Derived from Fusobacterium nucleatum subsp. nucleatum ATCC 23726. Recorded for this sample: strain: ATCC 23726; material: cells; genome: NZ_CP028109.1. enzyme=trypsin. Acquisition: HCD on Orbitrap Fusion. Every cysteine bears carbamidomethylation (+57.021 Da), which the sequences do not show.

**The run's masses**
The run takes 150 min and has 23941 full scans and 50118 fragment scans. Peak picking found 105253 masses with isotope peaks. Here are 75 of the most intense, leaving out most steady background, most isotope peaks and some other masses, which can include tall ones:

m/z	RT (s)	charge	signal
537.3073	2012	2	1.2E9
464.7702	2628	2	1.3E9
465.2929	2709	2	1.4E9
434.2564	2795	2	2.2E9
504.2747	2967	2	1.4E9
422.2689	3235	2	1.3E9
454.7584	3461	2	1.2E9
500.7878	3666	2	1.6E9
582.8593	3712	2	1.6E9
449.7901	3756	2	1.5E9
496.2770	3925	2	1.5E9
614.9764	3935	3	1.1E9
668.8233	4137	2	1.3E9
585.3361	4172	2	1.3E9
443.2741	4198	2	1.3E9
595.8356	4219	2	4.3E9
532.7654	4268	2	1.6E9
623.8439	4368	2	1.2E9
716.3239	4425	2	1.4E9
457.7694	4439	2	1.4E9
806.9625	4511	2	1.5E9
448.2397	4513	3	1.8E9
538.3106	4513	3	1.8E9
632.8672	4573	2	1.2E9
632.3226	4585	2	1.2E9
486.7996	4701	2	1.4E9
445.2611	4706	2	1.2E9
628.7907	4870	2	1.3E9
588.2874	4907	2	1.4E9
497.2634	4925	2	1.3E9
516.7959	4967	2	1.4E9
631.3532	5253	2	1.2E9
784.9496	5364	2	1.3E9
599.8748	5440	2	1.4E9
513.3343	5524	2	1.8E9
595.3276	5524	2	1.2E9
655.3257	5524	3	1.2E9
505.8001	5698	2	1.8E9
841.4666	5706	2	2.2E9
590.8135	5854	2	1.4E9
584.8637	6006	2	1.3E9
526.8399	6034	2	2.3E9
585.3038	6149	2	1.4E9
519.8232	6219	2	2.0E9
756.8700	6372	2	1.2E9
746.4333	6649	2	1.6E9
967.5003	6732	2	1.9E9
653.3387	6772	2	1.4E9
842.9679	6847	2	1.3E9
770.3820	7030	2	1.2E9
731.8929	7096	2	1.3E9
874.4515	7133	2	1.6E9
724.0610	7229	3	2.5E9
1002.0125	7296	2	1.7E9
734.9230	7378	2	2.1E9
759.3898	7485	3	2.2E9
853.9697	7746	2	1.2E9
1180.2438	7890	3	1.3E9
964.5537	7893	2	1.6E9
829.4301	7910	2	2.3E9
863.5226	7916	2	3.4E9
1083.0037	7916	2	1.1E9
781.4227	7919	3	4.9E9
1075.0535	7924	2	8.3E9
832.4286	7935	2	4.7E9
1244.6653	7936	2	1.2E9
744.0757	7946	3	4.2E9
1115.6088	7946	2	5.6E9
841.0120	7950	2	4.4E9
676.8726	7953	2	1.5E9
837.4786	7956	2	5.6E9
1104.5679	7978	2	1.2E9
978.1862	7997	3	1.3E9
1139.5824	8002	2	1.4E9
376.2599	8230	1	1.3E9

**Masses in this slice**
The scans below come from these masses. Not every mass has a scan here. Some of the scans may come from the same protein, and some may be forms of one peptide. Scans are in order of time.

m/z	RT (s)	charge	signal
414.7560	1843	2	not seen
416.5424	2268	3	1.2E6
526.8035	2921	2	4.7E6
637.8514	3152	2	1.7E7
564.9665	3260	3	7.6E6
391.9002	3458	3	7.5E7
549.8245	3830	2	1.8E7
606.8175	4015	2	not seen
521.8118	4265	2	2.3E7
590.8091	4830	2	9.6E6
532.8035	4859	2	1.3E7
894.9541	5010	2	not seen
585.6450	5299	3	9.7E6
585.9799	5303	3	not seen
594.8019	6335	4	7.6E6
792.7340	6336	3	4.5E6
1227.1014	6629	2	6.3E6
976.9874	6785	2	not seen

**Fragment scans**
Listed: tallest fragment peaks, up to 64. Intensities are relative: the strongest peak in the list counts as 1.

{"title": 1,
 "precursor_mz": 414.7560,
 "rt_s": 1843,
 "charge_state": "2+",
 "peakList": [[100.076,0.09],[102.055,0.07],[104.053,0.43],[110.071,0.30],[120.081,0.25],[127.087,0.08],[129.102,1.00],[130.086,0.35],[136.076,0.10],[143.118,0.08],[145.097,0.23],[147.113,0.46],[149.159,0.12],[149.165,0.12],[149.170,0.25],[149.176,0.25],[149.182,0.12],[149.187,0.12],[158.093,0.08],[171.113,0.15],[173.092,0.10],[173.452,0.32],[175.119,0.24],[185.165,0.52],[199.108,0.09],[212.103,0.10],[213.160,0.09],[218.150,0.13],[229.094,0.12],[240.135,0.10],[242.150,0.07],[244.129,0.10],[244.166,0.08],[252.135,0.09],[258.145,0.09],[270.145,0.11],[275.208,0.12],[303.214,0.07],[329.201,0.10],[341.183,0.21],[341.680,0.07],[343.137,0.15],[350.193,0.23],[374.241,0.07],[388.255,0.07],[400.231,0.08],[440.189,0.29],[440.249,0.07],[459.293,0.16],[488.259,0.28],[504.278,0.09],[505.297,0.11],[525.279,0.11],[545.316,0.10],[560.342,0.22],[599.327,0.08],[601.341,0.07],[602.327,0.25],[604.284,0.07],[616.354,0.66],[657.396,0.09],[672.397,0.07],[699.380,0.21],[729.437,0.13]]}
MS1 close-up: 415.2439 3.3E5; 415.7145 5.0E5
Proposed sequence: VLVLCPK
Conf.: 55%
Other candidates: none of these, probability 45%
From: ATP-dependent helicase (FN0414, Q8RG94), if the peptide is right
Peaks accounted for:
129.10	y1-H2O+
130.09	y1-NH3+
147.11	y1+
185.17	a2+
213.16	b2+
244.17	y2+
599.33	y5-NH3+
616.35	y5+
729.44	y6+
Likely co-fragmented peptide: ATPTAAVAK, charge 2, m/z 415.24; its peaks: b2+ 173.09, y2+ 218.15, b3+ 270.15, y4+ 388.26, y5+ 459.29, y6+ 560.34, y7+ 657.40

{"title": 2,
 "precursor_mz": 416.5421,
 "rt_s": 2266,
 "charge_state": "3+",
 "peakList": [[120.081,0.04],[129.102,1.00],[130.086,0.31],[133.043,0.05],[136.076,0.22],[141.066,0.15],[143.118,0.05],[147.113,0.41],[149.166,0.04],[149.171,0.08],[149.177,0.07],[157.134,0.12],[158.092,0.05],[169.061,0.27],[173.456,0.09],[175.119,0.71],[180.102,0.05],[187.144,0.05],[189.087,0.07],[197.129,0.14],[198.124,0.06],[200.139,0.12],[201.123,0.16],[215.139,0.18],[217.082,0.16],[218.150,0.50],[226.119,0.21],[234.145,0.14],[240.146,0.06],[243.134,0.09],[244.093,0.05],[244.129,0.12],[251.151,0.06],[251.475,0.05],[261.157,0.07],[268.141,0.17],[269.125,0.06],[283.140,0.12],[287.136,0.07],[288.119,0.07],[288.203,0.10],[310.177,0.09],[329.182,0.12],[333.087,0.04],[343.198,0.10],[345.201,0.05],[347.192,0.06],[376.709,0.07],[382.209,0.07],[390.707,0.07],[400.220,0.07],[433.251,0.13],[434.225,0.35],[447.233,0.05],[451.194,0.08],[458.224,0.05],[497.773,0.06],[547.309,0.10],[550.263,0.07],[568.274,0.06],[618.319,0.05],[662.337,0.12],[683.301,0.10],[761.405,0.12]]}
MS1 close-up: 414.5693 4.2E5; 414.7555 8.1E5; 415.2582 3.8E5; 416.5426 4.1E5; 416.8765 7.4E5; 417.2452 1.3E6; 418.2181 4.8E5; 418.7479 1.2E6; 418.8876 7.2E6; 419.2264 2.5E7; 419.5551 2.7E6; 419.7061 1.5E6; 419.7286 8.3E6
Proposed sequence: unidentified

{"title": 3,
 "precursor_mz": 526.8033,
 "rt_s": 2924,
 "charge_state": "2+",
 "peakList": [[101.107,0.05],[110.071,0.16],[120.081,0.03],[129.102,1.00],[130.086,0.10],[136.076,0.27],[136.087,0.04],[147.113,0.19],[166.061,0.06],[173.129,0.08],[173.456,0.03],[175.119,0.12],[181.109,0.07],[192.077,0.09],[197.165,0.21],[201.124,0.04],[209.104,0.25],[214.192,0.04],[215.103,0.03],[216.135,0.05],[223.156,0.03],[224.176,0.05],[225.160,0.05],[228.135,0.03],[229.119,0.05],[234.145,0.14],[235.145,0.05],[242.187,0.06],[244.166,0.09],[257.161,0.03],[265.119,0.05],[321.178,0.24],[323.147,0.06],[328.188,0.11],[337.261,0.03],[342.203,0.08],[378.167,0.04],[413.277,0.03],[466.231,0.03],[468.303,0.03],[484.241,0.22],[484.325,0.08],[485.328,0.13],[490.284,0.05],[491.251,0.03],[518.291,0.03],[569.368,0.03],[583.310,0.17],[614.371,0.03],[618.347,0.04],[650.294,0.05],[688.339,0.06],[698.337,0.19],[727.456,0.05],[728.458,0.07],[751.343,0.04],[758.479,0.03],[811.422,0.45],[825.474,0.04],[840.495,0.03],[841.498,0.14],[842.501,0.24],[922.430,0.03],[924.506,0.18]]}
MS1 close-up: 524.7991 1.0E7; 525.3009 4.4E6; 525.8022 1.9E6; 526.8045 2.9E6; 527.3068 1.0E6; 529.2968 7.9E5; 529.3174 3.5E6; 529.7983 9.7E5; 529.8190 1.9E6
Proposed sequence: KIIDVYSSK
Conf.: 99%
Other candidates: none found
From: Phospholipase, patatin family (HMPREF0397_1968, D5RFI3)
Peaks accounted for:
101.11	a1+
129.10	y1-H2O+
130.09	y1-NH3+
136.08	Imm-Y
147.11	y1+
214.19	a2+
216.14	y2-H2O+
224.18	b2-H2O+
225.16	b2-NH3+
234.15	y2+
242.19	b2+
321.18	y3+
328.19	internal IDV
337.26	b3-H2O+
342.20	internal IID
378.17	internal DVY
466.23	y4-H2O+
484.24	y4+
491.25	internal IDVY
518.29	precursor-NH3++
569.37	b5+
583.31	y5+
698.34	y6+
811.42	y7+
924.51	y8+

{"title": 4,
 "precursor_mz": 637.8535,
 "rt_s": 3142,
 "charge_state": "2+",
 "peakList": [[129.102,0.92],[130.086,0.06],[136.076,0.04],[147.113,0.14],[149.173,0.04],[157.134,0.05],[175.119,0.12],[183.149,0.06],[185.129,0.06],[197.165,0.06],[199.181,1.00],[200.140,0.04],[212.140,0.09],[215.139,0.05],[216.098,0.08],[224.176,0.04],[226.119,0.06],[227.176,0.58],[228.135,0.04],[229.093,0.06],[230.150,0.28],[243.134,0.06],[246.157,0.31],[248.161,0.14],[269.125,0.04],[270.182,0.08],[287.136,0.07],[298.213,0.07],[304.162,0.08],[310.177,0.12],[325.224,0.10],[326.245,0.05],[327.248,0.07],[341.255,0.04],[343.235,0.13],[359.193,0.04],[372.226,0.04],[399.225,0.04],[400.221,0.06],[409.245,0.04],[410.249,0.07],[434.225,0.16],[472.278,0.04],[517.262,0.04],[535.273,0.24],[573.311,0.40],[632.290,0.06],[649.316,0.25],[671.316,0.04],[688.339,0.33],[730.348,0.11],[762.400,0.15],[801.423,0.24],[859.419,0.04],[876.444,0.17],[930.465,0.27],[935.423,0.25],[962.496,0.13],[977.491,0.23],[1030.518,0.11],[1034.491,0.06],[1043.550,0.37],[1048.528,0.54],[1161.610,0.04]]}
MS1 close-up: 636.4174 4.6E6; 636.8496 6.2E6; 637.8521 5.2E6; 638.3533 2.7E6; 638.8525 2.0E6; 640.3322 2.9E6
Proposed sequence: IIATNLNTGETK
Conf.: 99%
Other candidates: none found
From: Phospholipase, patatin family (HMPREF0397_1968, D5RFI3)
Peaks accounted for:
129.10	y1-H2O+
130.09	y1-NH3+
147.11	y1+
157.13	internal IA-CO
185.13	internal IA
199.18	a2+
200.14	internal NL-CO
216.10	internal TN
227.18	b2+
228.14	internal NL
230.15	y2-H2O+
248.16	y2+
269.13	internal ATN-H2O
287.14	internal ATN
298.21	b3+
359.19	y3-H2O+
400.22	internal IATN
434.23	y4+
517.26	y5-H2O+
535.27	y5+
632.29	y6-NH3+
649.32	y6+
762.40	y7+
859.42	y8-NH3+
876.44	y8+
977.49	y9+
1030.52	y10-H2O+
1048.53	y10+
1161.61	y11+

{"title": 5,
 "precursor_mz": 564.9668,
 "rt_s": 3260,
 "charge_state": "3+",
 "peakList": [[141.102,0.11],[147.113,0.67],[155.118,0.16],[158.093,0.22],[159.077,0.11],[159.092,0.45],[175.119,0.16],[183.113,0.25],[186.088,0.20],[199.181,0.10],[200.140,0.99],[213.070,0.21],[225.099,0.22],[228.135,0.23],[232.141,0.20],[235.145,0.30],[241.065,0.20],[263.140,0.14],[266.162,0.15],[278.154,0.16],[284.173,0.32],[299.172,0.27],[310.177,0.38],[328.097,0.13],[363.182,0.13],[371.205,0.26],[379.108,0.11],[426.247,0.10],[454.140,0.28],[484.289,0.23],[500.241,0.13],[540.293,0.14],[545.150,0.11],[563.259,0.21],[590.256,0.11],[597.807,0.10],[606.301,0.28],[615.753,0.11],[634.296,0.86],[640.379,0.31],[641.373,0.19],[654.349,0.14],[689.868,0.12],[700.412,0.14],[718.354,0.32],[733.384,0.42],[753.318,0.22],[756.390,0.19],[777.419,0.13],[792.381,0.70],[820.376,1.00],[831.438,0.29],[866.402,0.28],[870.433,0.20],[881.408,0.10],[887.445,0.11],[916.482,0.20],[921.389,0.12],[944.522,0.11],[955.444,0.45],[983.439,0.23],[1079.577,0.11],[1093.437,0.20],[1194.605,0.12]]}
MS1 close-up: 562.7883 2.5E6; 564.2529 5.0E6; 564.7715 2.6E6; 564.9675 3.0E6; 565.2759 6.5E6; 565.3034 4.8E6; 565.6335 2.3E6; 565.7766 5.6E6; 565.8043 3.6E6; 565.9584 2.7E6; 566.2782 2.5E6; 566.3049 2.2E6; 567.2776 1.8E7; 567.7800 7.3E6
Proposed sequence: NISALDSSKKEELMK
Conf.: 99%
Other candidates: none found
From: Phospholipase, patatin family (HMPREF0397_1968, D5RFI3)
Peaks accounted for:
147.11	y1+
200.14	a2+
228.14	b2+
278.15	y2+
540.29	y9++
597.81	y10++
654.35	y11++
689.87	y12++
733.38	y13++
777.42	y6+
916.48	b9+
1079.58	y9+
1194.61	y10+
Likely co-fragmented peptide: RENYAWYK, charge 2, m/z 565.28; its peaks: y2+ 310.18, b4+ 563.26, b5+ 634.30, b6+ 820.38, b7+ 983.44

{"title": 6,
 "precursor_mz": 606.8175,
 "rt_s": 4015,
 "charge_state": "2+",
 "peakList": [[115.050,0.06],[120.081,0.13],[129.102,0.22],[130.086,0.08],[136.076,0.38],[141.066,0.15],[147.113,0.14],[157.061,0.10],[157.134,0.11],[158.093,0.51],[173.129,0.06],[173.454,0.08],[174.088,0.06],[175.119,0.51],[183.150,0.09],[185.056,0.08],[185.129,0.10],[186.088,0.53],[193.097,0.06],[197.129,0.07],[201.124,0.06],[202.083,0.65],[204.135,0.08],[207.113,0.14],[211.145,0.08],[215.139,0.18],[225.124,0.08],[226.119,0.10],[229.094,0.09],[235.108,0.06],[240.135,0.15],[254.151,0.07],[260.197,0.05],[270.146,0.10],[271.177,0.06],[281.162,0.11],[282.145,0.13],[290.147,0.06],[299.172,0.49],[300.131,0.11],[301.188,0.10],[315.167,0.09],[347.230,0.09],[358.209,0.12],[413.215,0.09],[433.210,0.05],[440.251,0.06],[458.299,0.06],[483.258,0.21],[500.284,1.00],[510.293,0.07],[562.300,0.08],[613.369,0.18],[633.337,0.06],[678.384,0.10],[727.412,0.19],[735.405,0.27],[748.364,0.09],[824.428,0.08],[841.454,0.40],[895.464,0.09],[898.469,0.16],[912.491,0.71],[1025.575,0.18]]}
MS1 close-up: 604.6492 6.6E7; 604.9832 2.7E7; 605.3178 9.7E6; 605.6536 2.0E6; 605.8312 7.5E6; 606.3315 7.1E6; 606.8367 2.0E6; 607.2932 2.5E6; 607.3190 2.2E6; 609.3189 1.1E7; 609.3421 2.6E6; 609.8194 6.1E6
Proposed sequence: SNLYGPAYSIK
Conf.: 99%
Other candidates: none found
From: Phospholipase, patatin family (HMPREF0397_1968, D5RFI3)
Peaks accounted for:
129.10	y1-H2O+
130.09	y1-NH3+
136.08	Imm-Y
147.11	y1+
174.09	a2+
185.06	b2-NH3+
202.08	b2+
226.12	internal GPA
260.20	y2+
315.17	b3+
347.23	y3+
510.29	y4+
678.38	y6+
735.41	y7+
898.47	y8+
Likely co-fragmented peptide: NALANNIPIDR, charge 2, m/z 605.83; its peaks: y1+ 175.12, b2+ 186.09, y2+ 290.15, b3+ 299.17, y4+ 500.28, y5+ 613.37, y6+ 727.41, y7+ 841.45, y8+ 912.49, y9+ 1025.58

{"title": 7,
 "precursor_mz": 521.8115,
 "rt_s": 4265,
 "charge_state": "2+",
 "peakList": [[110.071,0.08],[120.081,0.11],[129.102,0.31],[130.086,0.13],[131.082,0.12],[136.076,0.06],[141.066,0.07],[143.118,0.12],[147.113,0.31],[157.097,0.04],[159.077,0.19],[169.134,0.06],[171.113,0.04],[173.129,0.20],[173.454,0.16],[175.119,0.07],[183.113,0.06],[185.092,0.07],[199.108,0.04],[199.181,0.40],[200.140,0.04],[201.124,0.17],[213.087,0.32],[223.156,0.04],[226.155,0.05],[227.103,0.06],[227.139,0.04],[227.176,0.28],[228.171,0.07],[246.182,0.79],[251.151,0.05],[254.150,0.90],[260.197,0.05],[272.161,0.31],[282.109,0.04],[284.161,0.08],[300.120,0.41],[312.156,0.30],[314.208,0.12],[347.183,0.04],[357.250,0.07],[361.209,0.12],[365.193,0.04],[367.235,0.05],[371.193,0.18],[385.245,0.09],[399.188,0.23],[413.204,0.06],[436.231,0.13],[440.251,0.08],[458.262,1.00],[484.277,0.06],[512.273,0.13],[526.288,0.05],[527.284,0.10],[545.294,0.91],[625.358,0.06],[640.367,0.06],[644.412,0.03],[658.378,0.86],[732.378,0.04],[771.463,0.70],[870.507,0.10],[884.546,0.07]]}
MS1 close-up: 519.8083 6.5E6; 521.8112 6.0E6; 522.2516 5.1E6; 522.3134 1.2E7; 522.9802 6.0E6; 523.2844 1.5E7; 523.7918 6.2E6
Proposed sequence: ASILISPDVK
Conf.: 99%
Other candidates: none found
From: Phospholipase, patatin family (HMPREF0397_1968, D5RFI3)
Peaks accounted for:
129.10	y1-H2O+
130.09	y1-NH3+
131.08	a2+
141.07	b2-H2O+
147.11	y1+
157.10	internal SP-CO
159.08	b2+
173.13	internal SI-CO
183.11	internal SI-H2O
185.09	internal SP
199.18	internal IL-CO
201.12	internal SI
213.09	internal PD
227.18	internal IL
228.17	y2-H2O+
246.18	y2+
254.15	b3-H2O+
272.16	b3+
282.11	internal SPD-H2O
300.12	internal SPD
312.16	internal PDV
314.21	internal SIL
357.25	a4+
361.21	y3+
367.24	b4-H2O+
385.25	b4+
399.19	internal SPDV
413.20	internal ISPD
440.25	y4-H2O+
458.26	y4+
527.28	y5-H2O+
545.29	y5+
640.37	y6-H2O+
658.38	y6+
771.46	y7+
884.55	y8+

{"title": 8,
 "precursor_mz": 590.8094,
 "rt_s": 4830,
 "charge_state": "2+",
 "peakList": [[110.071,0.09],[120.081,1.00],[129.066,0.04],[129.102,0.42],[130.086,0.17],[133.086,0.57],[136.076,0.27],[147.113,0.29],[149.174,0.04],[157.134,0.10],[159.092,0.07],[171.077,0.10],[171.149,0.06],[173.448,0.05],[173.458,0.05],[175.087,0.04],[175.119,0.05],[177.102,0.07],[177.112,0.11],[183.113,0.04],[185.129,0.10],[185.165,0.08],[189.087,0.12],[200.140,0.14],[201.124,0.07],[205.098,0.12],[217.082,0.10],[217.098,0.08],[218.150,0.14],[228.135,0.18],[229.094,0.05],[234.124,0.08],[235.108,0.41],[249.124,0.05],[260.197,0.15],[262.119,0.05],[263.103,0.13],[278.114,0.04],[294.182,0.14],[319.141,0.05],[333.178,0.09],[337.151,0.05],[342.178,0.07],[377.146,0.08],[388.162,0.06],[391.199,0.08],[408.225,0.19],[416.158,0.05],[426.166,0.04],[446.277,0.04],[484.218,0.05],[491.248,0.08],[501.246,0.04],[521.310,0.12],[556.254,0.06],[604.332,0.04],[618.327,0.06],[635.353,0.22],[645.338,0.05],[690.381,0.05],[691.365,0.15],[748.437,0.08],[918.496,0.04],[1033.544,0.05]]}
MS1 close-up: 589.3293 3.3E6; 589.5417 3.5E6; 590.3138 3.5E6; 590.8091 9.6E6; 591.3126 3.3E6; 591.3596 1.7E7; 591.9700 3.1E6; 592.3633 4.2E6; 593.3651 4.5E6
Proposed sequence: FGNNINLNFK
Conf.: 99%
Other candidates: none found
From: Phospholipase, patatin family (HMPREF0397_1968, D5RFI3)
Peaks accounted for:
120.08	Imm-F
129.10	y1-H2O+
130.09	y1-NH3+
147.11	y1+
177.10	a2+
205.10	b2+
294.18	y2+
319.14	b3+
342.18	internal NNI
391.20	y3-NH3+
408.23	y3+
416.16	b4-NH3+
521.31	y4+
618.33	y5-NH3+
635.35	y5+
748.44	y6+
1033.54	y9+

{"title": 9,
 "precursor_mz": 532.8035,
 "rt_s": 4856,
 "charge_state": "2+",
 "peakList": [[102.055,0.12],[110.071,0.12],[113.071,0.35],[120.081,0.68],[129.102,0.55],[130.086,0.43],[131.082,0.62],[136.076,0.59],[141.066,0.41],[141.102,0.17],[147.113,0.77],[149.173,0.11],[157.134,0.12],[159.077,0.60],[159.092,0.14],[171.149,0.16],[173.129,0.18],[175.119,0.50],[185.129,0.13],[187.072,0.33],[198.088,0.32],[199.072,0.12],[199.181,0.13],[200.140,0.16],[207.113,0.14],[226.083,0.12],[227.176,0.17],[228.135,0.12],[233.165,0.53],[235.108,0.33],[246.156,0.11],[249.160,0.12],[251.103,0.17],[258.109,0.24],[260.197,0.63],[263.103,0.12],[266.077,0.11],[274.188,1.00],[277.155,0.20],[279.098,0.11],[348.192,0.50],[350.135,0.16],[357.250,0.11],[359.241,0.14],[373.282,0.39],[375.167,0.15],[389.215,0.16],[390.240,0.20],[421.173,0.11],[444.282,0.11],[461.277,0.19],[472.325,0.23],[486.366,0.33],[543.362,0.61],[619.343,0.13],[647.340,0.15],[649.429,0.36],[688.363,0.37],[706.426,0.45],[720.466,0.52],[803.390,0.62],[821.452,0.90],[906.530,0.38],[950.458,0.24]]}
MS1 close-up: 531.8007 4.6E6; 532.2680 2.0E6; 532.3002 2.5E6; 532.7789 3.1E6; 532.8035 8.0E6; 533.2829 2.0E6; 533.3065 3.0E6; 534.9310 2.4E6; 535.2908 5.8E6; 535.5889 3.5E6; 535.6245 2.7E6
Proposed sequence: GTGEAYLLLK
Conf.: 99%
Other candidates: none found
From: Phospholipase, patatin family (HMPREF0397_1968, D5RFI3)
Peaks accounted for:
102.06	Imm-E
129.10	y1-H2O+
130.09	y1-NH3+
131.08	a2+
136.08	Imm-Y
141.07	b2-H2O+
147.11	y1+
159.08	b2+
198.09	b3-H2O+
258.11	internal GEA
260.20	y2+
348.19	internal AYL
373.28	y3+
390.24	internal YLL
421.17	internal GEAY
461.28	internal AYLL
486.37	y4+
649.43	y5+
720.47	y6+
906.53	y8+

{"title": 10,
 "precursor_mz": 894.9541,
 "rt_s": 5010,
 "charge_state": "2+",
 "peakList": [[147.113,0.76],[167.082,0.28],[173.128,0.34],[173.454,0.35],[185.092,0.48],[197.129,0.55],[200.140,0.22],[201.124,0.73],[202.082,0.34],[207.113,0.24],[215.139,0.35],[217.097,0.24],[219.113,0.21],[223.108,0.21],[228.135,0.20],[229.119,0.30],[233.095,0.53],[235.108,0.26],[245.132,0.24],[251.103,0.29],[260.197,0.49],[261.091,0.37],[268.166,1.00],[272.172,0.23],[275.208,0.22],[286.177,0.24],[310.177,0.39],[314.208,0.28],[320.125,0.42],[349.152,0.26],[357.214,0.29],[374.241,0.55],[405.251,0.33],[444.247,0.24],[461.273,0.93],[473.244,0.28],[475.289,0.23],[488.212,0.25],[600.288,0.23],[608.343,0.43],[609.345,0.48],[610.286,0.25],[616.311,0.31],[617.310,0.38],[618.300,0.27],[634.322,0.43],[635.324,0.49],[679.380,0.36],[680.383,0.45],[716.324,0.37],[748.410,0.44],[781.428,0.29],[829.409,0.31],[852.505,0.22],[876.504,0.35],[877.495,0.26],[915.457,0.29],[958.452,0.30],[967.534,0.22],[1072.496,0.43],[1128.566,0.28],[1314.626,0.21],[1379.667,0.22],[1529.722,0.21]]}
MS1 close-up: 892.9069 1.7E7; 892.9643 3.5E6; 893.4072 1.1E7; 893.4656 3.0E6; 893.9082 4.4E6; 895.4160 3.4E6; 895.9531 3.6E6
Proposed sequence: SREDVEIENLESQIK
Conf.: 70%
Other candidates: SREDVEIENIESQIK, probability 25%
From: Phospholipase, patatin family (HMPREF0397_1968, D5RFI3)
Fragments explained for the leading candidate:
147.11	y1+
260.20	y2+
475.29	y4+
488.21	b4+
716.32	b6+
829.41	b7+
958.45	b8+
1072.50	b9+
1314.63	b11+
1529.72	b13+

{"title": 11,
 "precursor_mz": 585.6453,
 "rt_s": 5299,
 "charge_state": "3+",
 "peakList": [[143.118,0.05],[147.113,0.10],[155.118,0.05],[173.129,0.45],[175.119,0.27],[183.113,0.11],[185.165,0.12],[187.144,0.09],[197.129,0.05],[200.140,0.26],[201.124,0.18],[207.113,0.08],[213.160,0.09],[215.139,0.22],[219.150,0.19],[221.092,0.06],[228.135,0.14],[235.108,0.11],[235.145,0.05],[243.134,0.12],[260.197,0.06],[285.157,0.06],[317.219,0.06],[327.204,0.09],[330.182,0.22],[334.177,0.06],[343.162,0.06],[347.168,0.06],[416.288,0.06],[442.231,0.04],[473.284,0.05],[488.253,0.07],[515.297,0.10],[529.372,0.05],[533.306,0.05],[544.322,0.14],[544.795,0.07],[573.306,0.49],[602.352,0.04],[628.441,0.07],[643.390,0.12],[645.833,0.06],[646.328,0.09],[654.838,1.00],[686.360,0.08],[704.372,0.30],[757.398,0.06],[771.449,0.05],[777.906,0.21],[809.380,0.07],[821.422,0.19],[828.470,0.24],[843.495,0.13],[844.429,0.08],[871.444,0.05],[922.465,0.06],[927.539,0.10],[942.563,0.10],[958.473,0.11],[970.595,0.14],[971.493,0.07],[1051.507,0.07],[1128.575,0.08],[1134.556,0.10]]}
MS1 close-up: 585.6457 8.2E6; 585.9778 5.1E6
Proposed sequence: LSFVYGLNSASLRGDR
Conf.: 99%
Other candidates: none found
From: Phospholipase, patatin family (HMPREF0397_1968, D5RFI3)
Peaks accounted for:
173.13	a2+
175.12	y1+
183.11	b2-H2O+
201.12	b2+
207.11	internal SF-CO
221.09	internal YG
235.11	internal SF
243.13	y4-H2O++
285.16	internal GLN
330.18	b3-H2O+
334.18	internal SFV
347.17	y3+
488.25	y9++
544.80	y10++
573.31	y11++
645.83	y12-H2O++
646.33	y12-NH3++
654.84	y12++
686.36	y6-NH3+
704.37	y13++
757.40	y7-NH3+
777.91	y14++
821.42	y15++
844.43	y8-NH3+
958.47	y9-NH3+
1128.58	y11-NH3+
Likely co-fragmented peptide: NLVLQNIDLK, charge 2, m/z 585.35; its peaks: y1+ 147.11, b2+ 228.14, y2+ 260.20, b3+ 327.20, y5+ 602.35, y7+ 843.50, y8+ 942.56

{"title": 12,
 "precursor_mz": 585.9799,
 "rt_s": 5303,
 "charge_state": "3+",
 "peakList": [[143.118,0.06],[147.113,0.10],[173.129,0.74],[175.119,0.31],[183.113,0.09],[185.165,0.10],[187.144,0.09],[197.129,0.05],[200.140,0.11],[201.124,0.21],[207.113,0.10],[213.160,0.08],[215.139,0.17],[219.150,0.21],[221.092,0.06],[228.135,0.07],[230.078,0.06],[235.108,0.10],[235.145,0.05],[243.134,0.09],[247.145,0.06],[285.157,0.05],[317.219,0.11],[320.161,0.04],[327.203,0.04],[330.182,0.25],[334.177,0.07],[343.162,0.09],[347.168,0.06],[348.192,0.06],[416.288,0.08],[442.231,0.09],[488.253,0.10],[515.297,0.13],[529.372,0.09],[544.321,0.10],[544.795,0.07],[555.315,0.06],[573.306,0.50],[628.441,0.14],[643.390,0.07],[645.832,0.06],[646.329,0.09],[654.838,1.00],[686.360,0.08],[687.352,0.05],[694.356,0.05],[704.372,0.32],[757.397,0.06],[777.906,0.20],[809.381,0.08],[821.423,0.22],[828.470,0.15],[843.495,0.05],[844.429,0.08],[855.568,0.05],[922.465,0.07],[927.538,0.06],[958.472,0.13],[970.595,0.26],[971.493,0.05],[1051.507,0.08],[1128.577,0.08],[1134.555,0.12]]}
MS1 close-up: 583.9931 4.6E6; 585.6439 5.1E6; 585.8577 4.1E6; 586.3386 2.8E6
Proposed sequence: LSFVYGLNSASLRGDR picked at isotope +1
Conf.: 99%
Other candidates: none found
From: Phospholipase, patatin family (HMPREF0397_1968, D5RFI3)
Peaks accounted for:
173.13	a2+
175.12	y1+
183.11	b2-H2O+
200.14	internal LN-CO
201.12	b2+
207.11	internal SF-CO
219.15	internal FV-CO
221.09	internal YG
228.14	internal LN
235.11	internal SF
243.13	y4-H2O++
247.15	internal FV
285.16	internal GLN
320.16	internal VYG
330.18	b3-H2O+
334.18	internal SFV
347.17	y3+
348.19	b3+
488.25	y9++
544.80	y10++
573.31	y11++
645.83	y12-H2O++
646.33	y12-NH3++
654.84	y12++
686.36	y6-NH3+
704.37	y13++
757.40	y7-NH3+
777.91	y14++
821.42	y15++
844.43	y8-NH3+
958.47	y9-NH3+
1128.58	y11-NH3+

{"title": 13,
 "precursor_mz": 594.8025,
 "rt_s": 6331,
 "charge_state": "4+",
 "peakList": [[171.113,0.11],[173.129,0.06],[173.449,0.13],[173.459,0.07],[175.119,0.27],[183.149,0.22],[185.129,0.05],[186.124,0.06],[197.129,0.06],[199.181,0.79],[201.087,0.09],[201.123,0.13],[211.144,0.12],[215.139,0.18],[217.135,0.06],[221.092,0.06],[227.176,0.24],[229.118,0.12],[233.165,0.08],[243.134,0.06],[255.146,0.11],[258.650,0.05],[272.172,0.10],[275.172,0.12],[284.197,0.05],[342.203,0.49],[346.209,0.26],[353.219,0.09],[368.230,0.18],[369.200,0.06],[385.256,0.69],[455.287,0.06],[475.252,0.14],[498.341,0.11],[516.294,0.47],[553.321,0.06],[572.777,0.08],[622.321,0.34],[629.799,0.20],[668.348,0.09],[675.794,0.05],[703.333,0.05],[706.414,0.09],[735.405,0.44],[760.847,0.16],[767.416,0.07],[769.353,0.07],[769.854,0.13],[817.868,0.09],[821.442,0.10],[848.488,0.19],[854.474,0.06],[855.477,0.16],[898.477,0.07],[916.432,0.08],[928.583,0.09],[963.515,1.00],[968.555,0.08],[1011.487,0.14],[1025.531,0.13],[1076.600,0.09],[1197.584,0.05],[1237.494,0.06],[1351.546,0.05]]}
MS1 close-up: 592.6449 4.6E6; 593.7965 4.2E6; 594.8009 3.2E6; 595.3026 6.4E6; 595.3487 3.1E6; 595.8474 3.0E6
Proposed sequence: GLLGKYEHMDNFDNFPIPLR
Conf.: 99%
Other candidates: none found
From: Phospholipase, patatin family (HMPREF0397_1968, D5RFI3)
Peaks accounted for:
171.11	b2+
175.12	y1+
284.20	b3+
368.23	y3-NH3+
385.26	y3+
498.34	y4+
572.78	b10++
629.80	b11++
703.33	b12++
760.85	b13++
817.87	b14++
898.48	b8+
Likely co-fragmented peptide: LIDILFEAGAK, charge 2, m/z 595.35; its peaks: b2+ 227.18, y3+ 275.17, b3+ 342.20, y4+ 346.21, b4+ 455.29, y5+ 475.25, y6+ 622.32, y7+ 735.41, y8+ 848.49, y9+ 963.52, y10+ 1076.60

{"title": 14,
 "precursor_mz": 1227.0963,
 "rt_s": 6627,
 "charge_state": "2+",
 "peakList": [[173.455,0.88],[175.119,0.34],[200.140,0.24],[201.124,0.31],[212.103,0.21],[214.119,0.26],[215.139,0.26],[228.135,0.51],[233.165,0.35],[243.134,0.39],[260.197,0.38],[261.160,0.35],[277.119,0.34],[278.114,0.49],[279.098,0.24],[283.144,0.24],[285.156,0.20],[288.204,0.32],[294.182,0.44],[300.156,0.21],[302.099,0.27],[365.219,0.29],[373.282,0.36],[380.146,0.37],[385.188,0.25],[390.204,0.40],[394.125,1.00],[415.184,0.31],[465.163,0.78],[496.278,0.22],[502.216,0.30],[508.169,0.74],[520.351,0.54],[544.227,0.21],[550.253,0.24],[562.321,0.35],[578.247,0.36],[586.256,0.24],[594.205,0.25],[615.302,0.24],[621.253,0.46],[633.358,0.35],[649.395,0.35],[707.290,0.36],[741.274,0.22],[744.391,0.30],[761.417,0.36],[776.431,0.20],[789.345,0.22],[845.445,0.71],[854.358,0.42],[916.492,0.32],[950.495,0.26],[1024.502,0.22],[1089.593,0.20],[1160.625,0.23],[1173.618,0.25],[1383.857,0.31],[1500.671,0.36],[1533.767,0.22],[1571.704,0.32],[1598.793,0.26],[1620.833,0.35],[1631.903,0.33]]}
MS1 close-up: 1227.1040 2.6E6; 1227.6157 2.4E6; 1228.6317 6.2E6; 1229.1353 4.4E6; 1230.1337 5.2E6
Proposed sequence: DDYNILSVMNQANTIQASNITK
Conf.: 90%
Other candidates: none found
From: Phospholipase, patatin family (HMPREF0397_1968, D5RFI3)
Peaks accounted for:
394.13	b3+
508.17	b4+
562.32	y5+
621.25	b5+
633.36	y6+
744.39	y7-NH3+
761.42	y7+
1089.59	y10+
1160.63	y11+
1533.77	y14+

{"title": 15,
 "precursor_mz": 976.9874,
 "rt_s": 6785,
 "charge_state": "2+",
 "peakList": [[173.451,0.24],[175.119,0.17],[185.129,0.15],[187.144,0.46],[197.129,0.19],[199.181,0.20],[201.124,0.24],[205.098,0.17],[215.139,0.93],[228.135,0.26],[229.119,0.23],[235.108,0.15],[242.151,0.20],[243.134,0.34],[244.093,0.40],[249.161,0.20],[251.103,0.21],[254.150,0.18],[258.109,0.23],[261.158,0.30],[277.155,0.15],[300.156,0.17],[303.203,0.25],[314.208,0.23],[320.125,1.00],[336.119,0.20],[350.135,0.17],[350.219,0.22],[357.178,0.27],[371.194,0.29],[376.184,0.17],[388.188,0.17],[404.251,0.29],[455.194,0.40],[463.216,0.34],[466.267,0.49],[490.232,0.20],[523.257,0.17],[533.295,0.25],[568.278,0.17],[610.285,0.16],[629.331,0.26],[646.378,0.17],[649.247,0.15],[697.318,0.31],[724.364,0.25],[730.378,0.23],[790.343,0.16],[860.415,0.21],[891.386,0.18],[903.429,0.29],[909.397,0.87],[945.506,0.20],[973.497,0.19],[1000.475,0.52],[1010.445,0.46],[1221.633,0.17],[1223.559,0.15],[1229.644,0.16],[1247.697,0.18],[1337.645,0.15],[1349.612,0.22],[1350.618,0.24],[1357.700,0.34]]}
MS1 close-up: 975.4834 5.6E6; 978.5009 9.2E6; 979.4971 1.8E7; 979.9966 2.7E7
Proposed sequence: FGDYLGADLGTLTYYGVK
Conf.: 90%
Other candidates: none found
From: Phospholipase, patatin family (HMPREF0397_1968, D5RFI3)
Peaks accounted for:
205.10	b2+
303.20	y3+
320.13	b3+
466.27	y4+
629.33	y5+
730.38	y6+
1229.64	y11+
1357.70	y13+

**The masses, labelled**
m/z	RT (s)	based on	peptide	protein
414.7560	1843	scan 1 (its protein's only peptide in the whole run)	VLVLCPK (uncertain)	ATP-dependent helicase (Q8RG94), if the peptide is right (rests on one peptide)
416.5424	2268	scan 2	unknown	-
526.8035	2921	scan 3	KIIDVYSSK	Phospholipase, patatin family (D5RFI3)
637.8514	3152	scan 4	IIATNLNTGETK	Phospholipase, patatin family (D5RFI3)
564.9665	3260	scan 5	NISALDSSKKEELMK	Phospholipase, patatin family (D5RFI3)
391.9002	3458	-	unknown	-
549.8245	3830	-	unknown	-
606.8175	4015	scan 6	SNLYGPAYSIK	Phospholipase, patatin family (D5RFI3)
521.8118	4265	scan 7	ASILISPDVK	Phospholipase, patatin family (D5RFI3)
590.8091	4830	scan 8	FGNNINLNFK	Phospholipase, patatin family (D5RFI3)
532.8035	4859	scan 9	GTGEAYLLLK	Phospholipase, patatin family (D5RFI3)
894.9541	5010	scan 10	SREDVEIENLESQIK (I or L uncertain)	Phospholipase, patatin family (D5RFI3)
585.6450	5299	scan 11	LSFVYGLNSASLRGDR	Phospholipase, patatin family (D5RFI3)
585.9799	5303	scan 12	LSFVYGLNSASLRGDR picked at isotope +1	Phospholipase, patatin family (D5RFI3)
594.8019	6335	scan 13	GLLGKYEHMDNFDNFPIPLR	Phospholipase, patatin family (D5RFI3)
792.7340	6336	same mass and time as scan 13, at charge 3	GLLGKYEHMDNFDNFPIPLR	Phospholipase, patatin family (D5RFI3)
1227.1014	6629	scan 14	DDYNILSVMNQANTIQASNITK	Phospholipase, patatin family (D5RFI3)
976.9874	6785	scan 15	FGDYLGADLGTLTYYGVK	Phospholipase, patatin family (D5RFI3)

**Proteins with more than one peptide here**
- Scans 3, 4, 5, 6, 7, 8, 9, 10, 11, 12, 13, 14 and 15: 12 peptides of Phospholipase, patatin family (HMPREF0397_1968, D5RFI3). These scans cover residues 26-40, 169-210, 276-297, 303-327, 402-410, 462-489, 606-616 and 625-640 of its 760 residues.